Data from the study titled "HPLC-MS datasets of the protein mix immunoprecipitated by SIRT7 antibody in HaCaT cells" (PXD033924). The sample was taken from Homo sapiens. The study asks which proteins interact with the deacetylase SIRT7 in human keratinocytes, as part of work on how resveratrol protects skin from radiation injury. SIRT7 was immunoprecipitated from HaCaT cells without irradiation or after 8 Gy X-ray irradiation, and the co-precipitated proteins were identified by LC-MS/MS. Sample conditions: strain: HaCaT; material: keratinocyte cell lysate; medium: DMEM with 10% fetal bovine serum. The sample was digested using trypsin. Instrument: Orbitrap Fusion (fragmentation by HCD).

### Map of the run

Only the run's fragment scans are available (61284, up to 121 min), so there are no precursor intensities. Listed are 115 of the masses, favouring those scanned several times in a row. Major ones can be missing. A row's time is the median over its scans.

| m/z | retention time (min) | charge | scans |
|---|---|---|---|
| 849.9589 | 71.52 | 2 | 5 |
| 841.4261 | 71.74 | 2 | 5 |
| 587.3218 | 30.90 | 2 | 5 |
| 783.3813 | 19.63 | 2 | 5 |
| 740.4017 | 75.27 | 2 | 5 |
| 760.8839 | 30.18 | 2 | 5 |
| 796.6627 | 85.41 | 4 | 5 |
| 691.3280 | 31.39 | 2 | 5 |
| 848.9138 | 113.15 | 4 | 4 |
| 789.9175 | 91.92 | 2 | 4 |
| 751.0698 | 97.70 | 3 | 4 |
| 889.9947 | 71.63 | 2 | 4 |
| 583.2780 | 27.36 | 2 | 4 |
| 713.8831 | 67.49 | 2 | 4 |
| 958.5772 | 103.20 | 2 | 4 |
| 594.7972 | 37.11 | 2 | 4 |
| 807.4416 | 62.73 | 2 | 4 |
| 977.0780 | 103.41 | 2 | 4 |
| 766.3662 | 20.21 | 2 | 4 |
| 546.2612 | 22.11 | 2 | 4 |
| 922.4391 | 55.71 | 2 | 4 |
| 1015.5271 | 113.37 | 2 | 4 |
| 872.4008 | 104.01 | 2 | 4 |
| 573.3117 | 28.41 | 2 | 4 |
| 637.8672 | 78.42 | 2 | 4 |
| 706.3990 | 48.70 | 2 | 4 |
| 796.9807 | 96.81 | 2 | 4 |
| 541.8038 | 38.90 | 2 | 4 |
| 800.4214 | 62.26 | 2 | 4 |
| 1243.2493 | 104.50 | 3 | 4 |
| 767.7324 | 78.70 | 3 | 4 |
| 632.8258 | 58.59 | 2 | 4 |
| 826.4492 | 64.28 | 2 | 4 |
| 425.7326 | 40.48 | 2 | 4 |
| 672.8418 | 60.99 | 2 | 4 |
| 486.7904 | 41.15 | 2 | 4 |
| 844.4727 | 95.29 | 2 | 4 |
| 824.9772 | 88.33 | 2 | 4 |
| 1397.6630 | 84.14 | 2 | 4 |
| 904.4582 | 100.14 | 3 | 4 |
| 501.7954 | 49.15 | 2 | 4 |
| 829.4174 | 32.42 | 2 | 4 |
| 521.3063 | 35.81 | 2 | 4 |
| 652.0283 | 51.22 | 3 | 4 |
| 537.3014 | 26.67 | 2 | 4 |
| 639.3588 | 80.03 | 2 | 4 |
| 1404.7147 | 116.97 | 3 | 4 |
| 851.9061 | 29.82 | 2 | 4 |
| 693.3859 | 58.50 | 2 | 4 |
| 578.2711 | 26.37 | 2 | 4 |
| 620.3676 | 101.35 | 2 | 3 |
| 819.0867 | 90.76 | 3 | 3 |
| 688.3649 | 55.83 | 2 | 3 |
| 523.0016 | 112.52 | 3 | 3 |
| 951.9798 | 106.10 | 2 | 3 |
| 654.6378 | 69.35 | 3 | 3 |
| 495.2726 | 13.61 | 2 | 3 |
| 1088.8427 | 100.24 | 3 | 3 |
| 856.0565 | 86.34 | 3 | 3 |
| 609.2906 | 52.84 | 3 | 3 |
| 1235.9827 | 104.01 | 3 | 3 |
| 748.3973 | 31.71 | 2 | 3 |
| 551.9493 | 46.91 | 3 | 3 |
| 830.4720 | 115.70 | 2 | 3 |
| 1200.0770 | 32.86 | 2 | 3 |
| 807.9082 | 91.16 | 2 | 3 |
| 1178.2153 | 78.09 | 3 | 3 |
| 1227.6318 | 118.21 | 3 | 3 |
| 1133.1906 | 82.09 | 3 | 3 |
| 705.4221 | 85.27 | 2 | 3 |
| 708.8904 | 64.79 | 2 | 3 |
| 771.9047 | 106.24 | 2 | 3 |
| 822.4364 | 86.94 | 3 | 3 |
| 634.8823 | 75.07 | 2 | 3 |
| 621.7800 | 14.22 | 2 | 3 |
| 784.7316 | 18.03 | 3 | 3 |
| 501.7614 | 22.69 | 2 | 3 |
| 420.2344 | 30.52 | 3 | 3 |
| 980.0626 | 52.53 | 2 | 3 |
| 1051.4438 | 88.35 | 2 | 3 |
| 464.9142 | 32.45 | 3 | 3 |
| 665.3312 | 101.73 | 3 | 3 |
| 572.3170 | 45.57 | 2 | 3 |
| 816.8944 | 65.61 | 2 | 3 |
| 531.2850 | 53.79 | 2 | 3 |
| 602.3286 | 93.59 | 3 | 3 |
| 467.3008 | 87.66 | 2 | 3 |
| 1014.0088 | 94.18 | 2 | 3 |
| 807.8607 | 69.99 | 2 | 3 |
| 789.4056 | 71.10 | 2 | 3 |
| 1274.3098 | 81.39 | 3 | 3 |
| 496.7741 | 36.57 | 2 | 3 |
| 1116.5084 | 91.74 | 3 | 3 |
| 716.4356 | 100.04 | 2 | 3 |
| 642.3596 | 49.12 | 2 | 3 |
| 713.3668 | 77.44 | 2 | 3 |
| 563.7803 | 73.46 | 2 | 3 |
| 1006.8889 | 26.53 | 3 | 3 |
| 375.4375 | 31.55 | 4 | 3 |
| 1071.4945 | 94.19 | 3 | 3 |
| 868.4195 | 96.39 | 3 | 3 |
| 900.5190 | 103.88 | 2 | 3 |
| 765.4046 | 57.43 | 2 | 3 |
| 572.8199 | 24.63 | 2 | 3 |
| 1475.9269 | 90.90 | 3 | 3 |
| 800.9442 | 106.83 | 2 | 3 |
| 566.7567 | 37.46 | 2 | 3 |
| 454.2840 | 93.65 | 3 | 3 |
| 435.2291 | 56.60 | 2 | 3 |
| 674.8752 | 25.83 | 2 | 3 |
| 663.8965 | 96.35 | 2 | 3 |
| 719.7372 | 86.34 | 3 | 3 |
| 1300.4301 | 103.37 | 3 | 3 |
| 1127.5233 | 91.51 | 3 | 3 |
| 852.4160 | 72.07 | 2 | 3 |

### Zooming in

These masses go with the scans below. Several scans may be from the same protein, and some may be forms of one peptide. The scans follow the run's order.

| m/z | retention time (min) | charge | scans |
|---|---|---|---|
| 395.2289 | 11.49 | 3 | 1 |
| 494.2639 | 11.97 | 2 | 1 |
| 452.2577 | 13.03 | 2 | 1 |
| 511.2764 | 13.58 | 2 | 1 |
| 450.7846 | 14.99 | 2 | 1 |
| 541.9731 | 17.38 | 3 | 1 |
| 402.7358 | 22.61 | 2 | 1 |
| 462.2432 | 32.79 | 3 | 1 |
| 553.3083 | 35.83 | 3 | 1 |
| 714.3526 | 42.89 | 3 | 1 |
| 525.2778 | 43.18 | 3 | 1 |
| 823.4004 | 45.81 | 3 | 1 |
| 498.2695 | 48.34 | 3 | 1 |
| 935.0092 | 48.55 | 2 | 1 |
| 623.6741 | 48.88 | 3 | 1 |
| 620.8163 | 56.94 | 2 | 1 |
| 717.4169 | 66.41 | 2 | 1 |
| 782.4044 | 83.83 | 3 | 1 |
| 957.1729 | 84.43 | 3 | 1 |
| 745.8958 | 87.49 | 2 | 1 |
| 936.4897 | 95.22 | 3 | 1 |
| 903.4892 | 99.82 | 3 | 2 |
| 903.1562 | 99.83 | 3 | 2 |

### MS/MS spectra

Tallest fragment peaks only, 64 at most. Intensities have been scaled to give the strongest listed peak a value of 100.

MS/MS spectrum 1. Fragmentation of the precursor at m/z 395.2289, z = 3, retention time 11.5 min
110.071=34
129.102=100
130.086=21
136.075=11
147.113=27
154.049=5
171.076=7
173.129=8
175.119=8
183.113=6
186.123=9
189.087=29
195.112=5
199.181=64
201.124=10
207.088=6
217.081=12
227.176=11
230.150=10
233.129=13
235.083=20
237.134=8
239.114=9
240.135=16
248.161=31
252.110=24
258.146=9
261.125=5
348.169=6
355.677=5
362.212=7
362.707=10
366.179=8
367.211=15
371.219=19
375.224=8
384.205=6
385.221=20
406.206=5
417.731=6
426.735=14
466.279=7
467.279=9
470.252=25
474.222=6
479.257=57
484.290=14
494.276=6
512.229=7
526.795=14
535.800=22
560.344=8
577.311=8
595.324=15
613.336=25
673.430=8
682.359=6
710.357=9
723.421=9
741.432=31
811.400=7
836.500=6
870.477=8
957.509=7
Best hit: LLSEKEVHTK (secure, 99%)
Annotation:
110.071 H immonium
129.102 y1-H2O
130.086 y1-NH3
147.113 y1
173.129 int(LS-CO)
183.113 int(LS-H2O)
189.087 int(SE-CO)
199.181 a2
201.124 int(LS)
217.081 int(SE)
227.176 b2
230.150 y2-H2O
237.134 int(VH)
239.114 int(HT)
240.135 int(EK-H2O)
248.161 y2
258.146 int(EK)
348.169 int(EVH-H2O)
362.212 y6-H2O²⁺
362.707 y6-NH3²⁺
366.179 int(EVH)
367.211 y3-H2O
371.219 y6²⁺
385.221 y3
426.735 y7-H2O²⁺
466.279 y4-H2O
470.252 y8-H2O²⁺
474.222 int(SEKE)
479.257 y8²⁺
484.290 y4
494.276 int(KEVH)
526.795 y9-H2O²⁺
535.800 y9²⁺
595.324 y5-H2O
613.336 y5
723.421 y6-H2O
741.432 y6
870.477 y7
957.509 y8

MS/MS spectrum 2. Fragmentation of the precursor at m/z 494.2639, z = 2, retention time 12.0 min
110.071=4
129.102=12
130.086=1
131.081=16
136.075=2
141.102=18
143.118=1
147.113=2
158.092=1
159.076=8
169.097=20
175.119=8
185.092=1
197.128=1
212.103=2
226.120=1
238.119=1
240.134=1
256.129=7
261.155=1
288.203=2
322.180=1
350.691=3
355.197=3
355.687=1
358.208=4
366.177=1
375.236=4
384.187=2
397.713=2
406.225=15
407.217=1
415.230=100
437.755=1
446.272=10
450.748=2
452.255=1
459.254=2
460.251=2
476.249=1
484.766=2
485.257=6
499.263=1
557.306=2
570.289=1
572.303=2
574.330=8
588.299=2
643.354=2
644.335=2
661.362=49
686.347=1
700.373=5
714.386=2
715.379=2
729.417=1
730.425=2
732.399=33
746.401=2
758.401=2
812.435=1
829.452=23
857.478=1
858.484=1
Best hit: SAPASQASLR (secure, 99%)
Annotation:
131.081 a2
141.102 int(AP-CO)
158.092 y1-NH3
159.076 b2
169.097 int(AP)
175.119 y1
238.119 b3-H2O
240.134 int(APA)
256.129 b3
288.203 y2
322.180 y6-H2O²⁺
358.208 y3-NH3
375.236 y3
384.187 int(PASQ)
406.225 y8-H2O²⁺
415.230 y8²⁺
446.272 y4
450.748 y9²⁺
485.257 p-H2O²⁺
557.306 y5-NH3
574.330 y5
643.354 y6-H2O
644.335 y6-NH3
661.362 y6
714.386 y7-H2O
715.379 y7-NH3
732.399 y7
829.452 y8

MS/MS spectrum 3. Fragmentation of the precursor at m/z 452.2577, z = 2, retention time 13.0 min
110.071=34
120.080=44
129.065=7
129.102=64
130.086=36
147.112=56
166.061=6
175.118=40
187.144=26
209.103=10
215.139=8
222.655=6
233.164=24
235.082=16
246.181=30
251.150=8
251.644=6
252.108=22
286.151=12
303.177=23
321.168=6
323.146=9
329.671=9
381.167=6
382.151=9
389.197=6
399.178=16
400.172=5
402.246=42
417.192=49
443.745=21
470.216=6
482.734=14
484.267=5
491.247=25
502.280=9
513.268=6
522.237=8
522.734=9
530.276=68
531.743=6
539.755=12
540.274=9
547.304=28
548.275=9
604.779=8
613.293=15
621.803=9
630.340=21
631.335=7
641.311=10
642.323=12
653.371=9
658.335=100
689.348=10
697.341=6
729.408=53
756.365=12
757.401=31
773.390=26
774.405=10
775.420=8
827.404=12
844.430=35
Best hit: RMEIQVK (probable, 95%)
Annotation:
129.102 y1-H2O
130.086 y1-NH3
147.112 y1
246.181 y2
329.671 b5²⁺
389.197 a3
399.178 b3-H2O
417.192 b3
443.745 p-NH3²⁺
502.280 a4
530.276 b4
630.340 a5
641.311 b5-NH3
658.335 b5
729.408 a6
757.401 b6

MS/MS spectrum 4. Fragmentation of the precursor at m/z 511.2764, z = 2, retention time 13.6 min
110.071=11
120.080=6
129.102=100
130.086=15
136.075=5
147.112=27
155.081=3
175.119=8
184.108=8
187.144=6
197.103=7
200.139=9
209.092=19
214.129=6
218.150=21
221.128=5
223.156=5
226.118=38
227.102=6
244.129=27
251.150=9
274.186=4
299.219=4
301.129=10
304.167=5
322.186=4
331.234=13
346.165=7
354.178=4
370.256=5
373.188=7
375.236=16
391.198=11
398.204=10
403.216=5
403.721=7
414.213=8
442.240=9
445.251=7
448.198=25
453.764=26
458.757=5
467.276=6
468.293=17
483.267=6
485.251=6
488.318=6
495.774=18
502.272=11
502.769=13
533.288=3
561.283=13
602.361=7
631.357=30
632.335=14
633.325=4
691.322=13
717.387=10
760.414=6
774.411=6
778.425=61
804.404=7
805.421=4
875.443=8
Best hit: DKFYHLAK (secure, 99%)
Annotation:
110.071 H immonium
120.080 F immonium
129.102 y1-H2O
130.086 y1-NH3
136.075 Y immonium
147.112 y1
200.139 y2-H2O
218.150 y2
223.156 int(HL-CO)
226.118 b2-H2O
227.102 b2-NH3
244.129 b2
251.150 int(HL)
301.129 int(YH)
322.186 int(HLA)
331.234 y3
346.165 b5²⁺
373.188 b3-H2O
391.198 b3
414.213 int(YHL)
445.251 y7-NH3²⁺
448.198 int(FYH)
453.764 y7²⁺
468.293 y4
485.251 int(YHLA)
502.272 p-H2O²⁺
502.769 p-NH3²⁺
561.283 int(FYHL)
631.357 y5
691.322 b5
778.425 y6
804.404 b6
875.443 b7

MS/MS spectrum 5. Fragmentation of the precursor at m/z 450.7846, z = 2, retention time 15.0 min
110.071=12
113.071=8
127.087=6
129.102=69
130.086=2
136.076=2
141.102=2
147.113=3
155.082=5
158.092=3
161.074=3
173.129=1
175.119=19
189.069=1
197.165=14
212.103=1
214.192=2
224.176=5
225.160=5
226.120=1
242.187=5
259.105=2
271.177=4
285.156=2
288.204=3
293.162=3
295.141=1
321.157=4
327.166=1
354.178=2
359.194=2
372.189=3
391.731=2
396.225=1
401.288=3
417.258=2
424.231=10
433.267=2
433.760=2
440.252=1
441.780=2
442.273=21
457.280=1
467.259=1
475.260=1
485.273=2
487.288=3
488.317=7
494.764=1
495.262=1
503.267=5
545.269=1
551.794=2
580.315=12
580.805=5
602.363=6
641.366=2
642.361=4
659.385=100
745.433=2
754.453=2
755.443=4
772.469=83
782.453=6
Best hit: KLGNSLLR (secure, 99%)
Annotation:
158.092 y1-NH3
175.119 y1
214.192 a2
224.176 b2-H2O
225.160 b2-NH3
242.187 b2
259.105 int(GNS)
271.177 y2-NH3
285.156 int(LGN)
288.204 y2
372.189 int(LGNS)
396.225 b4-NH3
401.288 y3
441.780 p-H2O²⁺
442.273 p-NH3²⁺
488.317 y4
602.363 y5
642.361 y6-NH3
659.385 y6
754.453 y7-H2O
755.443 y7-NH3
772.469 y7

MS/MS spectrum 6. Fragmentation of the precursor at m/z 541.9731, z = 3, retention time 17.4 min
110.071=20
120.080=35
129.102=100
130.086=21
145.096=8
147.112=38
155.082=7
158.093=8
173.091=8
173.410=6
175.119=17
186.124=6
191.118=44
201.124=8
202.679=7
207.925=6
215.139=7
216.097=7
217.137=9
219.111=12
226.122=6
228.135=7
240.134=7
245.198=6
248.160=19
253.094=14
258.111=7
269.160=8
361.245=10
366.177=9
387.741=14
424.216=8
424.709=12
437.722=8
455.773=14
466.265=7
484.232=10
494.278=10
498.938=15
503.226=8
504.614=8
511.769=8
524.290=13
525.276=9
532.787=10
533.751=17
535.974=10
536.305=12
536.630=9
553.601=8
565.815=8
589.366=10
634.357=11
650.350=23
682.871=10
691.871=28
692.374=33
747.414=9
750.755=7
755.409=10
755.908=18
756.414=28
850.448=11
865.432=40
Best hit: IKDHIQN[+0.9840]GKLDLTK (probable, 95%)
Annotation:
110.071 H immonium
129.102 y1-H2O
130.086 y1-NH3
147.112 y1
248.160 y2
361.245 y3
366.177 int(DHI)
387.741 y7²⁺
494.278 b4
535.974 p-H2O³⁺
536.305 p-NH3³⁺
565.815 y10²⁺
589.366 y5
634.357 y11²⁺
682.871 y12-H2O²⁺
691.871 y12²⁺
692.374 y12²⁺ M+1
747.414 y13-NH3²⁺
755.908 y13²⁺
756.414 y13²⁺ M+1
850.448 b7

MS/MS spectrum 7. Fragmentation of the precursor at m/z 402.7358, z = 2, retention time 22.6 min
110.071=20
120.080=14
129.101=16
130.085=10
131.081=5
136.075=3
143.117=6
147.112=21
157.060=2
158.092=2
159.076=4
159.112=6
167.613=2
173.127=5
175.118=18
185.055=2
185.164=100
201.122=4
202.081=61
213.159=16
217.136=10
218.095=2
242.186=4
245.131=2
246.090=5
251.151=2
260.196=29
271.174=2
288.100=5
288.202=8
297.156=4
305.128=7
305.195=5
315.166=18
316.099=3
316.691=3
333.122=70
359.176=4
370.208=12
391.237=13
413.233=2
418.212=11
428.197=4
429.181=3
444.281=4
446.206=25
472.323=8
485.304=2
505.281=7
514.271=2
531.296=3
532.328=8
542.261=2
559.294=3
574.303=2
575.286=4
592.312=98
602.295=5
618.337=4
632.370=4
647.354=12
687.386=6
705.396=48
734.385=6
Best hit: VLSNMIK (secure, 99%)
Annotation:
129.101 y1-H2O
130.085 y1-NH3
147.112 y1
173.127 int(LS-CO)
185.164 a2
201.122 int(LS)
202.081 int(SN)
213.159 b2
217.136 int(MI-CO)
218.095 int(NM-CO)
242.186 y2-H2O
245.131 int(MI)
246.090 int(NM)
260.196 y2
297.156 int(LSN-H2O)
315.166 int(LSN)
333.122 int(SNM)
359.176 int(NMI)
391.237 y3
446.206 int(LSNM)
505.281 y4
574.303 y5-H2O
575.286 y5-NH3
592.312 y5
687.386 y6-H2O
705.396 y6

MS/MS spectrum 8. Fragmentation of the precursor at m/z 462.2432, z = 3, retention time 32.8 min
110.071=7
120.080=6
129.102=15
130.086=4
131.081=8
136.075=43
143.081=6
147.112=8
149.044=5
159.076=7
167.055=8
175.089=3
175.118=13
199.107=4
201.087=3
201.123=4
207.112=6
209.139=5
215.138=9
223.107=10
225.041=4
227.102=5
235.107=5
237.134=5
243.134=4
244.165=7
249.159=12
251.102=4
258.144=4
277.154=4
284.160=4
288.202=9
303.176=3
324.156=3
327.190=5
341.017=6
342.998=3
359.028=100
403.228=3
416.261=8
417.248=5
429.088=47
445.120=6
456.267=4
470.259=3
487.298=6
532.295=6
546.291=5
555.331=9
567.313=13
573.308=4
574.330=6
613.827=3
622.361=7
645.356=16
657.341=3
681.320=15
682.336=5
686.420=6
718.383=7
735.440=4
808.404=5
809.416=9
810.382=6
Best hit: ASYAEQLSM[+15.9949]LKK (secure, 99%)
Annotation:
129.102 y1-H2O
130.086 y1-NH3
131.081 a2
136.075 Y immonium
147.112 y1
159.076 b2
303.176 y5-NH3²⁺
532.295 y9²⁺
613.827 y10²⁺
622.361 y5
657.341 y11²⁺
735.440 y6

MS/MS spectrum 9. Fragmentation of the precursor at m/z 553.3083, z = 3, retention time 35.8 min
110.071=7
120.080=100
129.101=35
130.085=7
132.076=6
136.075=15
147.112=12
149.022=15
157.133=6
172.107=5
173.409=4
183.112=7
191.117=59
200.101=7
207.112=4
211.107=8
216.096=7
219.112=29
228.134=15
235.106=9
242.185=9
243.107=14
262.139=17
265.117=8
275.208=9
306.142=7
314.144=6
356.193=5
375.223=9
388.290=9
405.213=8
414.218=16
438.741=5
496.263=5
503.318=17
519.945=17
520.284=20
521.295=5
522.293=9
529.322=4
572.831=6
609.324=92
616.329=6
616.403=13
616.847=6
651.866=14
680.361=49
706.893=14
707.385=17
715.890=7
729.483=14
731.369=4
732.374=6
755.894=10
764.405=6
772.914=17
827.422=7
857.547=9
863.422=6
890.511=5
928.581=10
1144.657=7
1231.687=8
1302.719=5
Best hit: INQQENSLTLEKLK (probable, 90%)
Annotation:
129.101 y1-H2O
130.085 y1-NH3
147.112 y1
211.107 b2-NH3
228.134 b2
242.185 y2-H2O
356.193 b3
388.290 y3
651.866 y11²⁺
706.893 y12-H2O²⁺
707.385 y12-NH3²⁺
715.890 y12²⁺
764.405 y13-NH3²⁺
772.914 y13²⁺
1302.719 y11

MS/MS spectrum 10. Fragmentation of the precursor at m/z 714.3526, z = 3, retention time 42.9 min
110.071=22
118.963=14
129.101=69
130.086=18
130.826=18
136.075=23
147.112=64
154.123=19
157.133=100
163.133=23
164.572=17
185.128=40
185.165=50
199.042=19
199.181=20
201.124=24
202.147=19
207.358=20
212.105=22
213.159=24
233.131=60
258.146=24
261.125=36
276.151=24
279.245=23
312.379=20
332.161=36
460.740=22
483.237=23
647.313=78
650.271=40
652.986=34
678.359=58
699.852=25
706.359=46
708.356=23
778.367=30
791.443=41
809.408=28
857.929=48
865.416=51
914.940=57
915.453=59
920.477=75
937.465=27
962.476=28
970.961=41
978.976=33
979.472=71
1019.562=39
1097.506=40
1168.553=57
Best hit: AIQDHLLEVEQSKDQMEK (probable, 90%)
Annotation:
110.071 H immonium
129.101 y1-H2O
130.086 y1-NH3
147.112 y1
157.133 a2
185.128 b2
258.146 y2-H2O
276.151 y2
460.740 b8²⁺
650.271 y5
678.359 b6
708.356 p-H2O³⁺
778.367 y6
791.443 b7
865.416 y7
914.940 y15²⁺
920.477 b8
978.976 y16²⁺
979.472 y16²⁺ M+1
1019.562 b9

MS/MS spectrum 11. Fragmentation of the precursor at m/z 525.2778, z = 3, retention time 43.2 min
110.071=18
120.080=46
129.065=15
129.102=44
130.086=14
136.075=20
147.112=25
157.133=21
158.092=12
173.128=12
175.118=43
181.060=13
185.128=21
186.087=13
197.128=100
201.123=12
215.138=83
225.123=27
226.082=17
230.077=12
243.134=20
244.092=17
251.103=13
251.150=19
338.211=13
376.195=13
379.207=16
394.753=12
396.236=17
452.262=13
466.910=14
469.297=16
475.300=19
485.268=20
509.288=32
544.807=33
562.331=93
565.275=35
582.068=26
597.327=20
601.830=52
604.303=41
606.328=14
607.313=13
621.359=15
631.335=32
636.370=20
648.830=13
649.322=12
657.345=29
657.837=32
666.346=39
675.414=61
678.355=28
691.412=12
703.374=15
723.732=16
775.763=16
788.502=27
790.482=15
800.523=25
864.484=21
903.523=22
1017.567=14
Best hit: ELENANDLLSATKR (secure, 99%)
Annotation:
158.092 y1-NH3
173.128 int(LS-CO)
175.118 y1
186.087 int(NA)
201.123 int(LS)
215.138 a2
225.123 b2-H2O
226.082 int(EN-H2O)
230.077 int(ND)
243.134 b2
244.092 int(EN)
338.211 y6²⁺
394.753 y7²⁺
452.262 y8²⁺
475.300 y4
509.288 y9²⁺
544.807 y10²⁺
562.331 y5
601.830 y11²⁺
657.345 y12-H2O²⁺
657.837 y12-NH3²⁺
666.346 y12²⁺
675.414 y6
788.502 y7
903.523 y8
1017.567 y9

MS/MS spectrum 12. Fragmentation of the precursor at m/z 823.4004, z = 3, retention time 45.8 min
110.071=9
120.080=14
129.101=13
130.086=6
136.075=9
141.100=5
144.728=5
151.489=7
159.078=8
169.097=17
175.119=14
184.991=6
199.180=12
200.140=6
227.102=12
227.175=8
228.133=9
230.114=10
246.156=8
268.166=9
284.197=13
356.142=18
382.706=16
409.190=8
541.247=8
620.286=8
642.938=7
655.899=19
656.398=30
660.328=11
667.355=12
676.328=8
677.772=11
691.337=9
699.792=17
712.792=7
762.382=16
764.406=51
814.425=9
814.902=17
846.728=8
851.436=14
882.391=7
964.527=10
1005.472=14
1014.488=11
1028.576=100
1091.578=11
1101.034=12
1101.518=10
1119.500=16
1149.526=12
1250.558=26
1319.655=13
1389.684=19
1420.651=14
Best hit: APVPSTC[+71.0371]SSTFPEELSPPSHQAK (probable, 90%)
Annotation:
110.071 H immonium
120.080 F immonium
129.101 y1-H2O
130.086 y1-NH3
141.100 a2
169.097 b2
200.140 y2-H2O
268.166 b3
382.706 y7²⁺
660.328 y12²⁺
667.355 y6
764.406 y7
851.436 y8
964.527 y9
1149.526 b11
1319.655 y12

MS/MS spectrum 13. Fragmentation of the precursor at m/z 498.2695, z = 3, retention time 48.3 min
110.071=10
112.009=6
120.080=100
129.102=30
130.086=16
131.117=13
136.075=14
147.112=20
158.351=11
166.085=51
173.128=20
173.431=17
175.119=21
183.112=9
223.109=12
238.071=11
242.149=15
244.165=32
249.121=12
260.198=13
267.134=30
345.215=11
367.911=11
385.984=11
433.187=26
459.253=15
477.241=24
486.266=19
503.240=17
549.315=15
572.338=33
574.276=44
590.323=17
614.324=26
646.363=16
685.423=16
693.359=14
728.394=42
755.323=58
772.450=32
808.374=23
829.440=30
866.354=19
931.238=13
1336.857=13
Best hit: RQSMAFSILNTPK (secure, 99%)
Annotation:
120.080 F immonium
129.102 y1-H2O
130.086 y1-NH3
147.112 y1
244.165 y2
345.215 y3
459.253 y4
503.240 b4
572.338 y5
574.276 b5
685.423 y6
772.450 y7
808.374 b7

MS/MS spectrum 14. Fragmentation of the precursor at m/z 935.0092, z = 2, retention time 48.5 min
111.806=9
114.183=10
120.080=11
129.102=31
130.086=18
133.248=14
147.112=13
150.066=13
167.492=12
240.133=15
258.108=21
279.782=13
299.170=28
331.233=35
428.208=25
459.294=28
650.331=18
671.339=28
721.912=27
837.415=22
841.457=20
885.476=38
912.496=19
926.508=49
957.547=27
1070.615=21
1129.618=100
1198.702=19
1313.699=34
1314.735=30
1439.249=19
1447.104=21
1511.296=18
Best hit: VAQEKDQLQEQLQALK (secure, 99%)
Annotation:
129.102 y1-H2O
130.086 y1-NH3
147.112 y1
258.108 int(QE)
299.170 b3
331.233 y3
428.208 b4
459.294 y4
671.339 b6
841.457 y14-NH3²⁺
885.476 y15²⁺
912.496 b8
926.508 p-NH3²⁺
957.547 y8
1070.615 y9
1198.702 y10
1313.699 y11

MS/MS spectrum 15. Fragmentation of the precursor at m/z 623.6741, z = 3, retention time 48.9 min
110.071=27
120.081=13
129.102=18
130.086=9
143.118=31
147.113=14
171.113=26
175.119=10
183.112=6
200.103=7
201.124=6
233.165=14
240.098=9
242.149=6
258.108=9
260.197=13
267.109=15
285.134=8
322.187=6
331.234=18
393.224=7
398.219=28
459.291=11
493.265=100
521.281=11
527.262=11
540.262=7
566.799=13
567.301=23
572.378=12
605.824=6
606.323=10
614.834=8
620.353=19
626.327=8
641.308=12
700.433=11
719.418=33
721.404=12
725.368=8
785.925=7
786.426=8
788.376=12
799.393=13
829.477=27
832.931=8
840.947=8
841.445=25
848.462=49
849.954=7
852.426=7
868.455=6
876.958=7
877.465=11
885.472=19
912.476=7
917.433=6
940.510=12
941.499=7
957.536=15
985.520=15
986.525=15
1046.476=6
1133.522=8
The same neutral mass as scan 14, in a different charge state and at about the same time. The peaks in common include scan 14's b8, y1, y3, y4, y8 and y15²⁺.
Best hit: VAQEKDQLQEQLQALK (secure, 99%)
Annotation:
129.102 y1-H2O
130.086 y1-NH3
143.118 a2
147.113 y1
171.113 b2
260.197 y2
331.234 y3
459.291 y4
572.378 y5
700.433 y6
721.404 y12²⁺
785.925 y13²⁺
786.426 y13²⁺ M+1
799.393 b7
829.477 y7
840.947 y14-H2O²⁺
841.445 y14-NH3²⁺
849.954 y14²⁺
876.958 y15-NH3²⁺
877.465 y15-NH3²⁺ M+1
885.472 y15²⁺
912.476 b8
940.510 y8-NH3
957.536 y8

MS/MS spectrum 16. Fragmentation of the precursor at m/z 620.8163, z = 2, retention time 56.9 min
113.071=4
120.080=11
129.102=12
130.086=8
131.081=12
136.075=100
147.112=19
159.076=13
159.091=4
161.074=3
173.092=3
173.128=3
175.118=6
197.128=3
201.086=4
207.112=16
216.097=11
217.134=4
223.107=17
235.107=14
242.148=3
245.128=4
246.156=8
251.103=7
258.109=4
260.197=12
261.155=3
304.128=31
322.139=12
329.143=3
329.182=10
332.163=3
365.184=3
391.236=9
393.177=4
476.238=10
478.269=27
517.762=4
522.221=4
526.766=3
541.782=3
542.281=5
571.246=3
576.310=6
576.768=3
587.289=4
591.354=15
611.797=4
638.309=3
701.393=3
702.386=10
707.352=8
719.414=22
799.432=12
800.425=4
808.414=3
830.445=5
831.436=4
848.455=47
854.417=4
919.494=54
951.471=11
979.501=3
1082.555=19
Against scan 8, this peptide measures about 144.09 Da lighter. Shared peaks include that scan's b2 and y1. Moved by the same mass, divided by the ion's charge: scan 8's y5 to 478.269 (y4 here), y6 to 591.354 (y5 here), y10²⁺ to 541.782 (y9²⁺ here).
Best hit: ASYAEQLSMLK (secure, 99%)
Annotation:
129.102 y1-H2O
130.086 y1-NH3
131.081 a2
136.075 Y immonium
147.112 y1
159.076 b2
173.092 int(AE-CO)
201.086 int(AE)
207.112 int(YA-CO)
223.107 int(SY-CO)
235.107 int(YA)
242.148 int(QL)
251.103 int(SY)
258.109 int(EQ)
260.197 y2
304.128 b3-H2O
322.139 b3
329.143 int(AEQ)
329.182 int(QLS)
332.163 int(LSM)
365.184 a4
391.236 y3
393.177 b4
478.269 y4
522.221 b5
541.782 y9²⁺
591.354 y5
702.386 y6-NH3
719.414 y6
830.445 y7-H2O
831.436 y7-NH3
848.455 y7
919.494 y8
1082.555 y9

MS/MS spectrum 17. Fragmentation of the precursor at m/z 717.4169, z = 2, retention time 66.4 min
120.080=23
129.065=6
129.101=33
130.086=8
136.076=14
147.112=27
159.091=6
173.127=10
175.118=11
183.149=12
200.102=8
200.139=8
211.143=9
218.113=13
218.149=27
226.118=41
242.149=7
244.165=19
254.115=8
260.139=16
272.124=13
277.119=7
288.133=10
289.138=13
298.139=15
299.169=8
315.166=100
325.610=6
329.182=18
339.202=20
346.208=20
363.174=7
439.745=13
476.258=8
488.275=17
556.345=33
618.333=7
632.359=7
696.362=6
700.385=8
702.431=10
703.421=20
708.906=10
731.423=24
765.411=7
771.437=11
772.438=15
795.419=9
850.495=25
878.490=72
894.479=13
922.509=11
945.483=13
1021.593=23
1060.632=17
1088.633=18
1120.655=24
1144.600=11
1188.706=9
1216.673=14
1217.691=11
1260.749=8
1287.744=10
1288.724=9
Best hit: GRGVTFLFPIQAK (secure, 99%)
Annotation:
120.080 F immonium
129.101 y1-H2O
130.086 y1-NH3
147.112 y1
200.139 y2-H2O
218.149 y2
329.182 y3-NH3
339.202 int(PIQ)
346.208 y3
439.745 b8²⁺
488.275 b9²⁺
556.345 y5
618.333 b6
703.421 y6
708.906 p-NH3²⁺
731.423 b7
850.495 a8
878.490 b8
1060.632 a10
1088.633 b10
1216.673 b11
1287.744 b12

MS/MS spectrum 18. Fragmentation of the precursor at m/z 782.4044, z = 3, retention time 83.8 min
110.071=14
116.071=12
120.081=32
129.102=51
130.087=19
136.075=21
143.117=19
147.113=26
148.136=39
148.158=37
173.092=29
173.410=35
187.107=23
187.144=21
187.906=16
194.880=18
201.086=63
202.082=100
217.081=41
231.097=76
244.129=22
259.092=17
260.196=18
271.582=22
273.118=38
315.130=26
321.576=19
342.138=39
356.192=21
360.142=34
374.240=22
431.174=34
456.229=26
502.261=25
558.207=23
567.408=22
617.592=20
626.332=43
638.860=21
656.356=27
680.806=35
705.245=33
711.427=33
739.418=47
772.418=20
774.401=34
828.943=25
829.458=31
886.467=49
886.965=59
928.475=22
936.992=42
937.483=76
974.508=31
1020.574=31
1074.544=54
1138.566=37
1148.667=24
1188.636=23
Best hit: SNASLTNNQNLIQ[+0.9840]SLKEDLNK (uncertain, 40%); SNASLTNNQN[+0.9840]LIQSLKEDLNK (outside chance, 15%); SNASLTN[+0.9840]NQNLIQSLKEDLNK (outside chance, 15%); none of these (outside chance, 30%)
Annotation (top candidate):
129.102 y1-H2O
130.087 y1-NH3
147.113 y1
202.082 b2
244.129 y2-NH3
273.118 b3
342.138 b4-H2O
356.192 int(QNL)
374.240 y3
772.418 y13²⁺
886.467 y15²⁺
886.965 y15²⁺ M+1
928.475 y16-NH3²⁺
936.992 y16²⁺
1188.636 y10

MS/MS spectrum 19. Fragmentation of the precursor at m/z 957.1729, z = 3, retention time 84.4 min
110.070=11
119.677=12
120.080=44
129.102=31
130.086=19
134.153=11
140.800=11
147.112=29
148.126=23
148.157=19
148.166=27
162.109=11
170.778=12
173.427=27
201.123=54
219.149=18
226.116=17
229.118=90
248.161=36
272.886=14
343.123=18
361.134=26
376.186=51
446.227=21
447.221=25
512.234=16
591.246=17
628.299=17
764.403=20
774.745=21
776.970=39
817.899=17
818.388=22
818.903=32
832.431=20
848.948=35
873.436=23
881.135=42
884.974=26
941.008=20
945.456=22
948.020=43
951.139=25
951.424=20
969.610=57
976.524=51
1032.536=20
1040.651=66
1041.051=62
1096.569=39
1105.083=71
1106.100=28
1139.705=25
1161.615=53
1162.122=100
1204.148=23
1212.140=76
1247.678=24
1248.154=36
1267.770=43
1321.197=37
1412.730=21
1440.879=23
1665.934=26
Best hit: VEFATLQEALAHALTEKEGKDQELAK (probable, 90%)
Annotation:
110.070 H immonium
120.080 F immonium
129.102 y1-H2O
130.086 y1-NH3
147.112 y1
201.123 a2
229.118 b2
376.186 b3
447.221 b4
848.948 y15²⁺
881.135 y24³⁺
941.008 y17²⁺
976.524 y18²⁺
1032.536 y19-NH3²⁺
1041.051 y19²⁺
1096.569 y20-NH3²⁺
1105.083 y20²⁺
1161.615 y21²⁺
1162.122 y21²⁺ M+1
1212.140 y22²⁺
1247.678 y23²⁺
1321.197 y24²⁺

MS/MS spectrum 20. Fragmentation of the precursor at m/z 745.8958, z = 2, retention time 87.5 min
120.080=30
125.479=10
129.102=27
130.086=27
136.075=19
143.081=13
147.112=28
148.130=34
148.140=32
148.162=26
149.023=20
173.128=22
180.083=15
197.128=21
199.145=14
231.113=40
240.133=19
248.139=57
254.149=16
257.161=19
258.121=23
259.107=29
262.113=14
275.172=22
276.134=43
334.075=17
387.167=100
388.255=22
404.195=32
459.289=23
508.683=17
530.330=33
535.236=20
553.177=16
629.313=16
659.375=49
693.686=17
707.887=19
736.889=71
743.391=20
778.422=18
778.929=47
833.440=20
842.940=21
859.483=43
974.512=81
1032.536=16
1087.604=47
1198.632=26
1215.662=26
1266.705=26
Best hit: QFQLDSLEAALQK (secure, 99%)
Annotation:
120.080 F immonium
129.102 y1-H2O
130.086 y1-NH3
143.081 int(AA)
147.112 y1
248.139 a2
257.161 y2-H2O
258.121 b2-H2O
259.107 b2-NH3
275.172 y2
276.134 b2
387.167 b3-NH3
388.255 y3
404.195 b3
459.289 y4
530.330 y5
659.375 y6
736.889 p-H2O²⁺
859.483 y8
974.512 y9
1087.604 y10
1198.632 b11-H2O
1215.662 y11

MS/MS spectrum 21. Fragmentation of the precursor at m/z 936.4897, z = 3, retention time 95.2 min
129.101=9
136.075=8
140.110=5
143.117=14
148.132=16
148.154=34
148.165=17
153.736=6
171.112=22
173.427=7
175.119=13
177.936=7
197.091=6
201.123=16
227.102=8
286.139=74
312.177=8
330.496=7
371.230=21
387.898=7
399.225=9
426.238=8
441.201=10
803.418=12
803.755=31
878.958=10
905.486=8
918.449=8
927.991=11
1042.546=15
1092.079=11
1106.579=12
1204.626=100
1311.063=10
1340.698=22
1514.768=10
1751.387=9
Best hit: GLDIPEVDLVIQSSPPKDVESYIHR at M+1 (favoured, 80%); GLDIPEVDLVIQ[+0.9840]SSPPKDVESYIHR (outside chance, 5%)
Annotation (top candidate):
136.075 Y immonium
143.117 a2
171.112 b2
175.119 y1
227.102 int(PE)
286.139 b3
312.177 y2
371.230 a4
399.225 b4
441.201 int(PEVD)
927.991 y16²⁺
1204.626 y21²⁺
1340.698 y11
1514.768 y13

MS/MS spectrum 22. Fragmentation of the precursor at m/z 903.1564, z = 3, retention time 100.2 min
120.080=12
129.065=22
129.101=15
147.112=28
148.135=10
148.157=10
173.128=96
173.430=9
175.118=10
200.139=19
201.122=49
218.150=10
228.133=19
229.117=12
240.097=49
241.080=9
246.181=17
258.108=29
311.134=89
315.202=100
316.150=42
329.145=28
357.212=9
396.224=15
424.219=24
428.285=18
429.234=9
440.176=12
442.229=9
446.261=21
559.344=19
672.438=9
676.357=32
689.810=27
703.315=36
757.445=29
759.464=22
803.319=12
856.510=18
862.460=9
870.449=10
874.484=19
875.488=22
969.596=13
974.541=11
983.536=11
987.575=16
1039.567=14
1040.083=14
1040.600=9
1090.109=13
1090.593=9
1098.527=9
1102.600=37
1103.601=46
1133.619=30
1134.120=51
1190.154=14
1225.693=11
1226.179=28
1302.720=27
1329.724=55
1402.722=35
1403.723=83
Best hit: EQALSTLQLEHTSTQALVSELLPAK (secure, 99%)
Annotation:
129.101 y1-H2O
147.112 y1
200.139 y2-H2O
201.122 y2-NH3
218.150 y2
240.097 b2-H2O
241.080 b2-NH3
258.108 b2
311.134 b3-H2O
315.202 y3
316.150 int(VSE)
329.145 b3
424.219 b4-H2O
428.285 y4
429.234 int(LVSE)
442.229 b4
676.357 b12²⁺
757.445 y7
856.510 y8
862.460 y16²⁺
969.596 y9
1039.567 y19²⁺
1090.109 y20²⁺
1133.619 y21²⁺
1134.120 y21²⁺ M+1
1190.154 y22²⁺
1225.693 y23²⁺

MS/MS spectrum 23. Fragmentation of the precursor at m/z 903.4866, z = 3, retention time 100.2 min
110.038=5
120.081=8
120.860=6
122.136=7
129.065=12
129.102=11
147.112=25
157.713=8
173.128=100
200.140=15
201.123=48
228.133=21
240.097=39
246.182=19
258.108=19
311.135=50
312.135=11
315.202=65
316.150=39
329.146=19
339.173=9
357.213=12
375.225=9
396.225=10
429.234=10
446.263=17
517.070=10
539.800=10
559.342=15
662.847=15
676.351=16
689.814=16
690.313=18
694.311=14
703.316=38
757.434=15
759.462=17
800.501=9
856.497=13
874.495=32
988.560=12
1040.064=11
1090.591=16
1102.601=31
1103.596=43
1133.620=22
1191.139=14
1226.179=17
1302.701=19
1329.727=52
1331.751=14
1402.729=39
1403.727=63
Best hit: EQALSTLQLEHTSTQ[+0.9840]ALVSELLPAK (uncertain, 40%); EQALSTLQLEHTSTQALVSELLPAK at M+1 (outside chance, 20%); EQALSTLQ[+0.9840]LEHTSTQALVSELLPAK (outside chance, 20%); none of these (outside chance, 20%)
Annotation (top candidate):
129.102 y1-H2O
147.112 y1
200.140 y2-H2O
201.123 y2-NH3
240.097 b2-H2O
258.108 b2
311.135 b3-H2O
315.202 y3
316.150 int(VSE)
329.146 b3
429.234 int(LVSE)
676.351 b12²⁺
757.434 y7
856.497 y8
1040.064 y19²⁺
1090.591 y20²⁺
1226.179 y23²⁺

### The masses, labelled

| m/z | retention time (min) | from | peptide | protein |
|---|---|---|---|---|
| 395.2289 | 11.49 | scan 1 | LLSEKEVHTK | TPR |
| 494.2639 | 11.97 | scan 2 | SAPASQASLR | NUMA1 |
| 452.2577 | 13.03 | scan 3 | RMEIQVK | TPR |
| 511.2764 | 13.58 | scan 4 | DKFYHLAK | FTSJ3 |
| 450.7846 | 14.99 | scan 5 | KLGNSLLR | NUMA1 |
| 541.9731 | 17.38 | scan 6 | IKDHIQN[+0.9840]GKLDLTK | DDX21 |
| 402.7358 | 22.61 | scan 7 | VLSNMIK | NSA2 |
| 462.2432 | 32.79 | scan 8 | ASYAEQLSM[+15.9949]LKK | NUMA1 |
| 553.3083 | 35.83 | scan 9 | INQQENSLTLEKLK | CENPF |
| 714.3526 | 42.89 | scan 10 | AIQDHLLEVEQSKDQMEK | TPR |
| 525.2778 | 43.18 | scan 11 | ELENANDLLSATKR | TPR |
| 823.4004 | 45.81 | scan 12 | APVPSTC[+71.0371]SSTFPEELSPPSHQAK | NUMA1 |
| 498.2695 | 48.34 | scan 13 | RQSMAFSILNTPK | NUMA1 |
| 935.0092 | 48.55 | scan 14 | VAQEKDQLQEQLQALK | NUMA1 |
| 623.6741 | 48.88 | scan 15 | VAQEKDQLQEQLQALK | NUMA1 |
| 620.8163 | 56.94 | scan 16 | ASYAEQLSMLK | NUMA1 |
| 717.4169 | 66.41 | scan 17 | GRGVTFLFPIQAK | DDX21 |
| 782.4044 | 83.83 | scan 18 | SNASLTNNQNLIQ[+0.9840]SLKEDLNK (only a guess) | TPR, if the peptide is right |
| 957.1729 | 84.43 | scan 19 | VEFATLQEALAHALTEKEGKDQELAK | NUMA1 |
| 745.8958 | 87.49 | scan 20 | QFQLDSLEAALQK | CENPF |
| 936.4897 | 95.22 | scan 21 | GLDIPEVDLVIQSSPPKDVESYIHR at M+1 (uncertain) | DDX21 |
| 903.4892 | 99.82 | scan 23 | EQALSTLQLEHTSTQ[+0.9840]ALVSELLPAK (modification uncertain) | NUMA1 |
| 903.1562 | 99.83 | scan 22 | EQALSTLQLEHTSTQALVSELLPAK | NUMA1 |

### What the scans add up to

- Scans 1, 3, 10 and 11: 4 peptides of Nucleoprotein TPR (TPR, P12270). These scans cover residues 323-340, 352-365, 488-494 and 1357-1366 of its 2363 residues. Scan 18 may belong here too.
- Scans 2, 5, 8, 12, 13, 14, 15, 16, 19, 22 and 23: 9 peptides of Nuclear mitotic apparatus protein 1 (NUMA1, Q14980). These scans cover residues 154-176, 693-708, 1043-1068, 1340-1364, 1431-1442, 1840-1849 and 2045-2065 of its 2115 residues.
- Scans 6, 17 and 21: 3 peptides of Nucleolar RNA helicase 2 (DDX21, Q9NR30). These scans cover residues 203-215, 319-332 and 500-524 of its 783 residues.
- Scans 9 and 20: 2 peptides of Centromere protein F (CENPF, P49454). These scans cover residues 38-50 and 544-557 of its 3114 residues.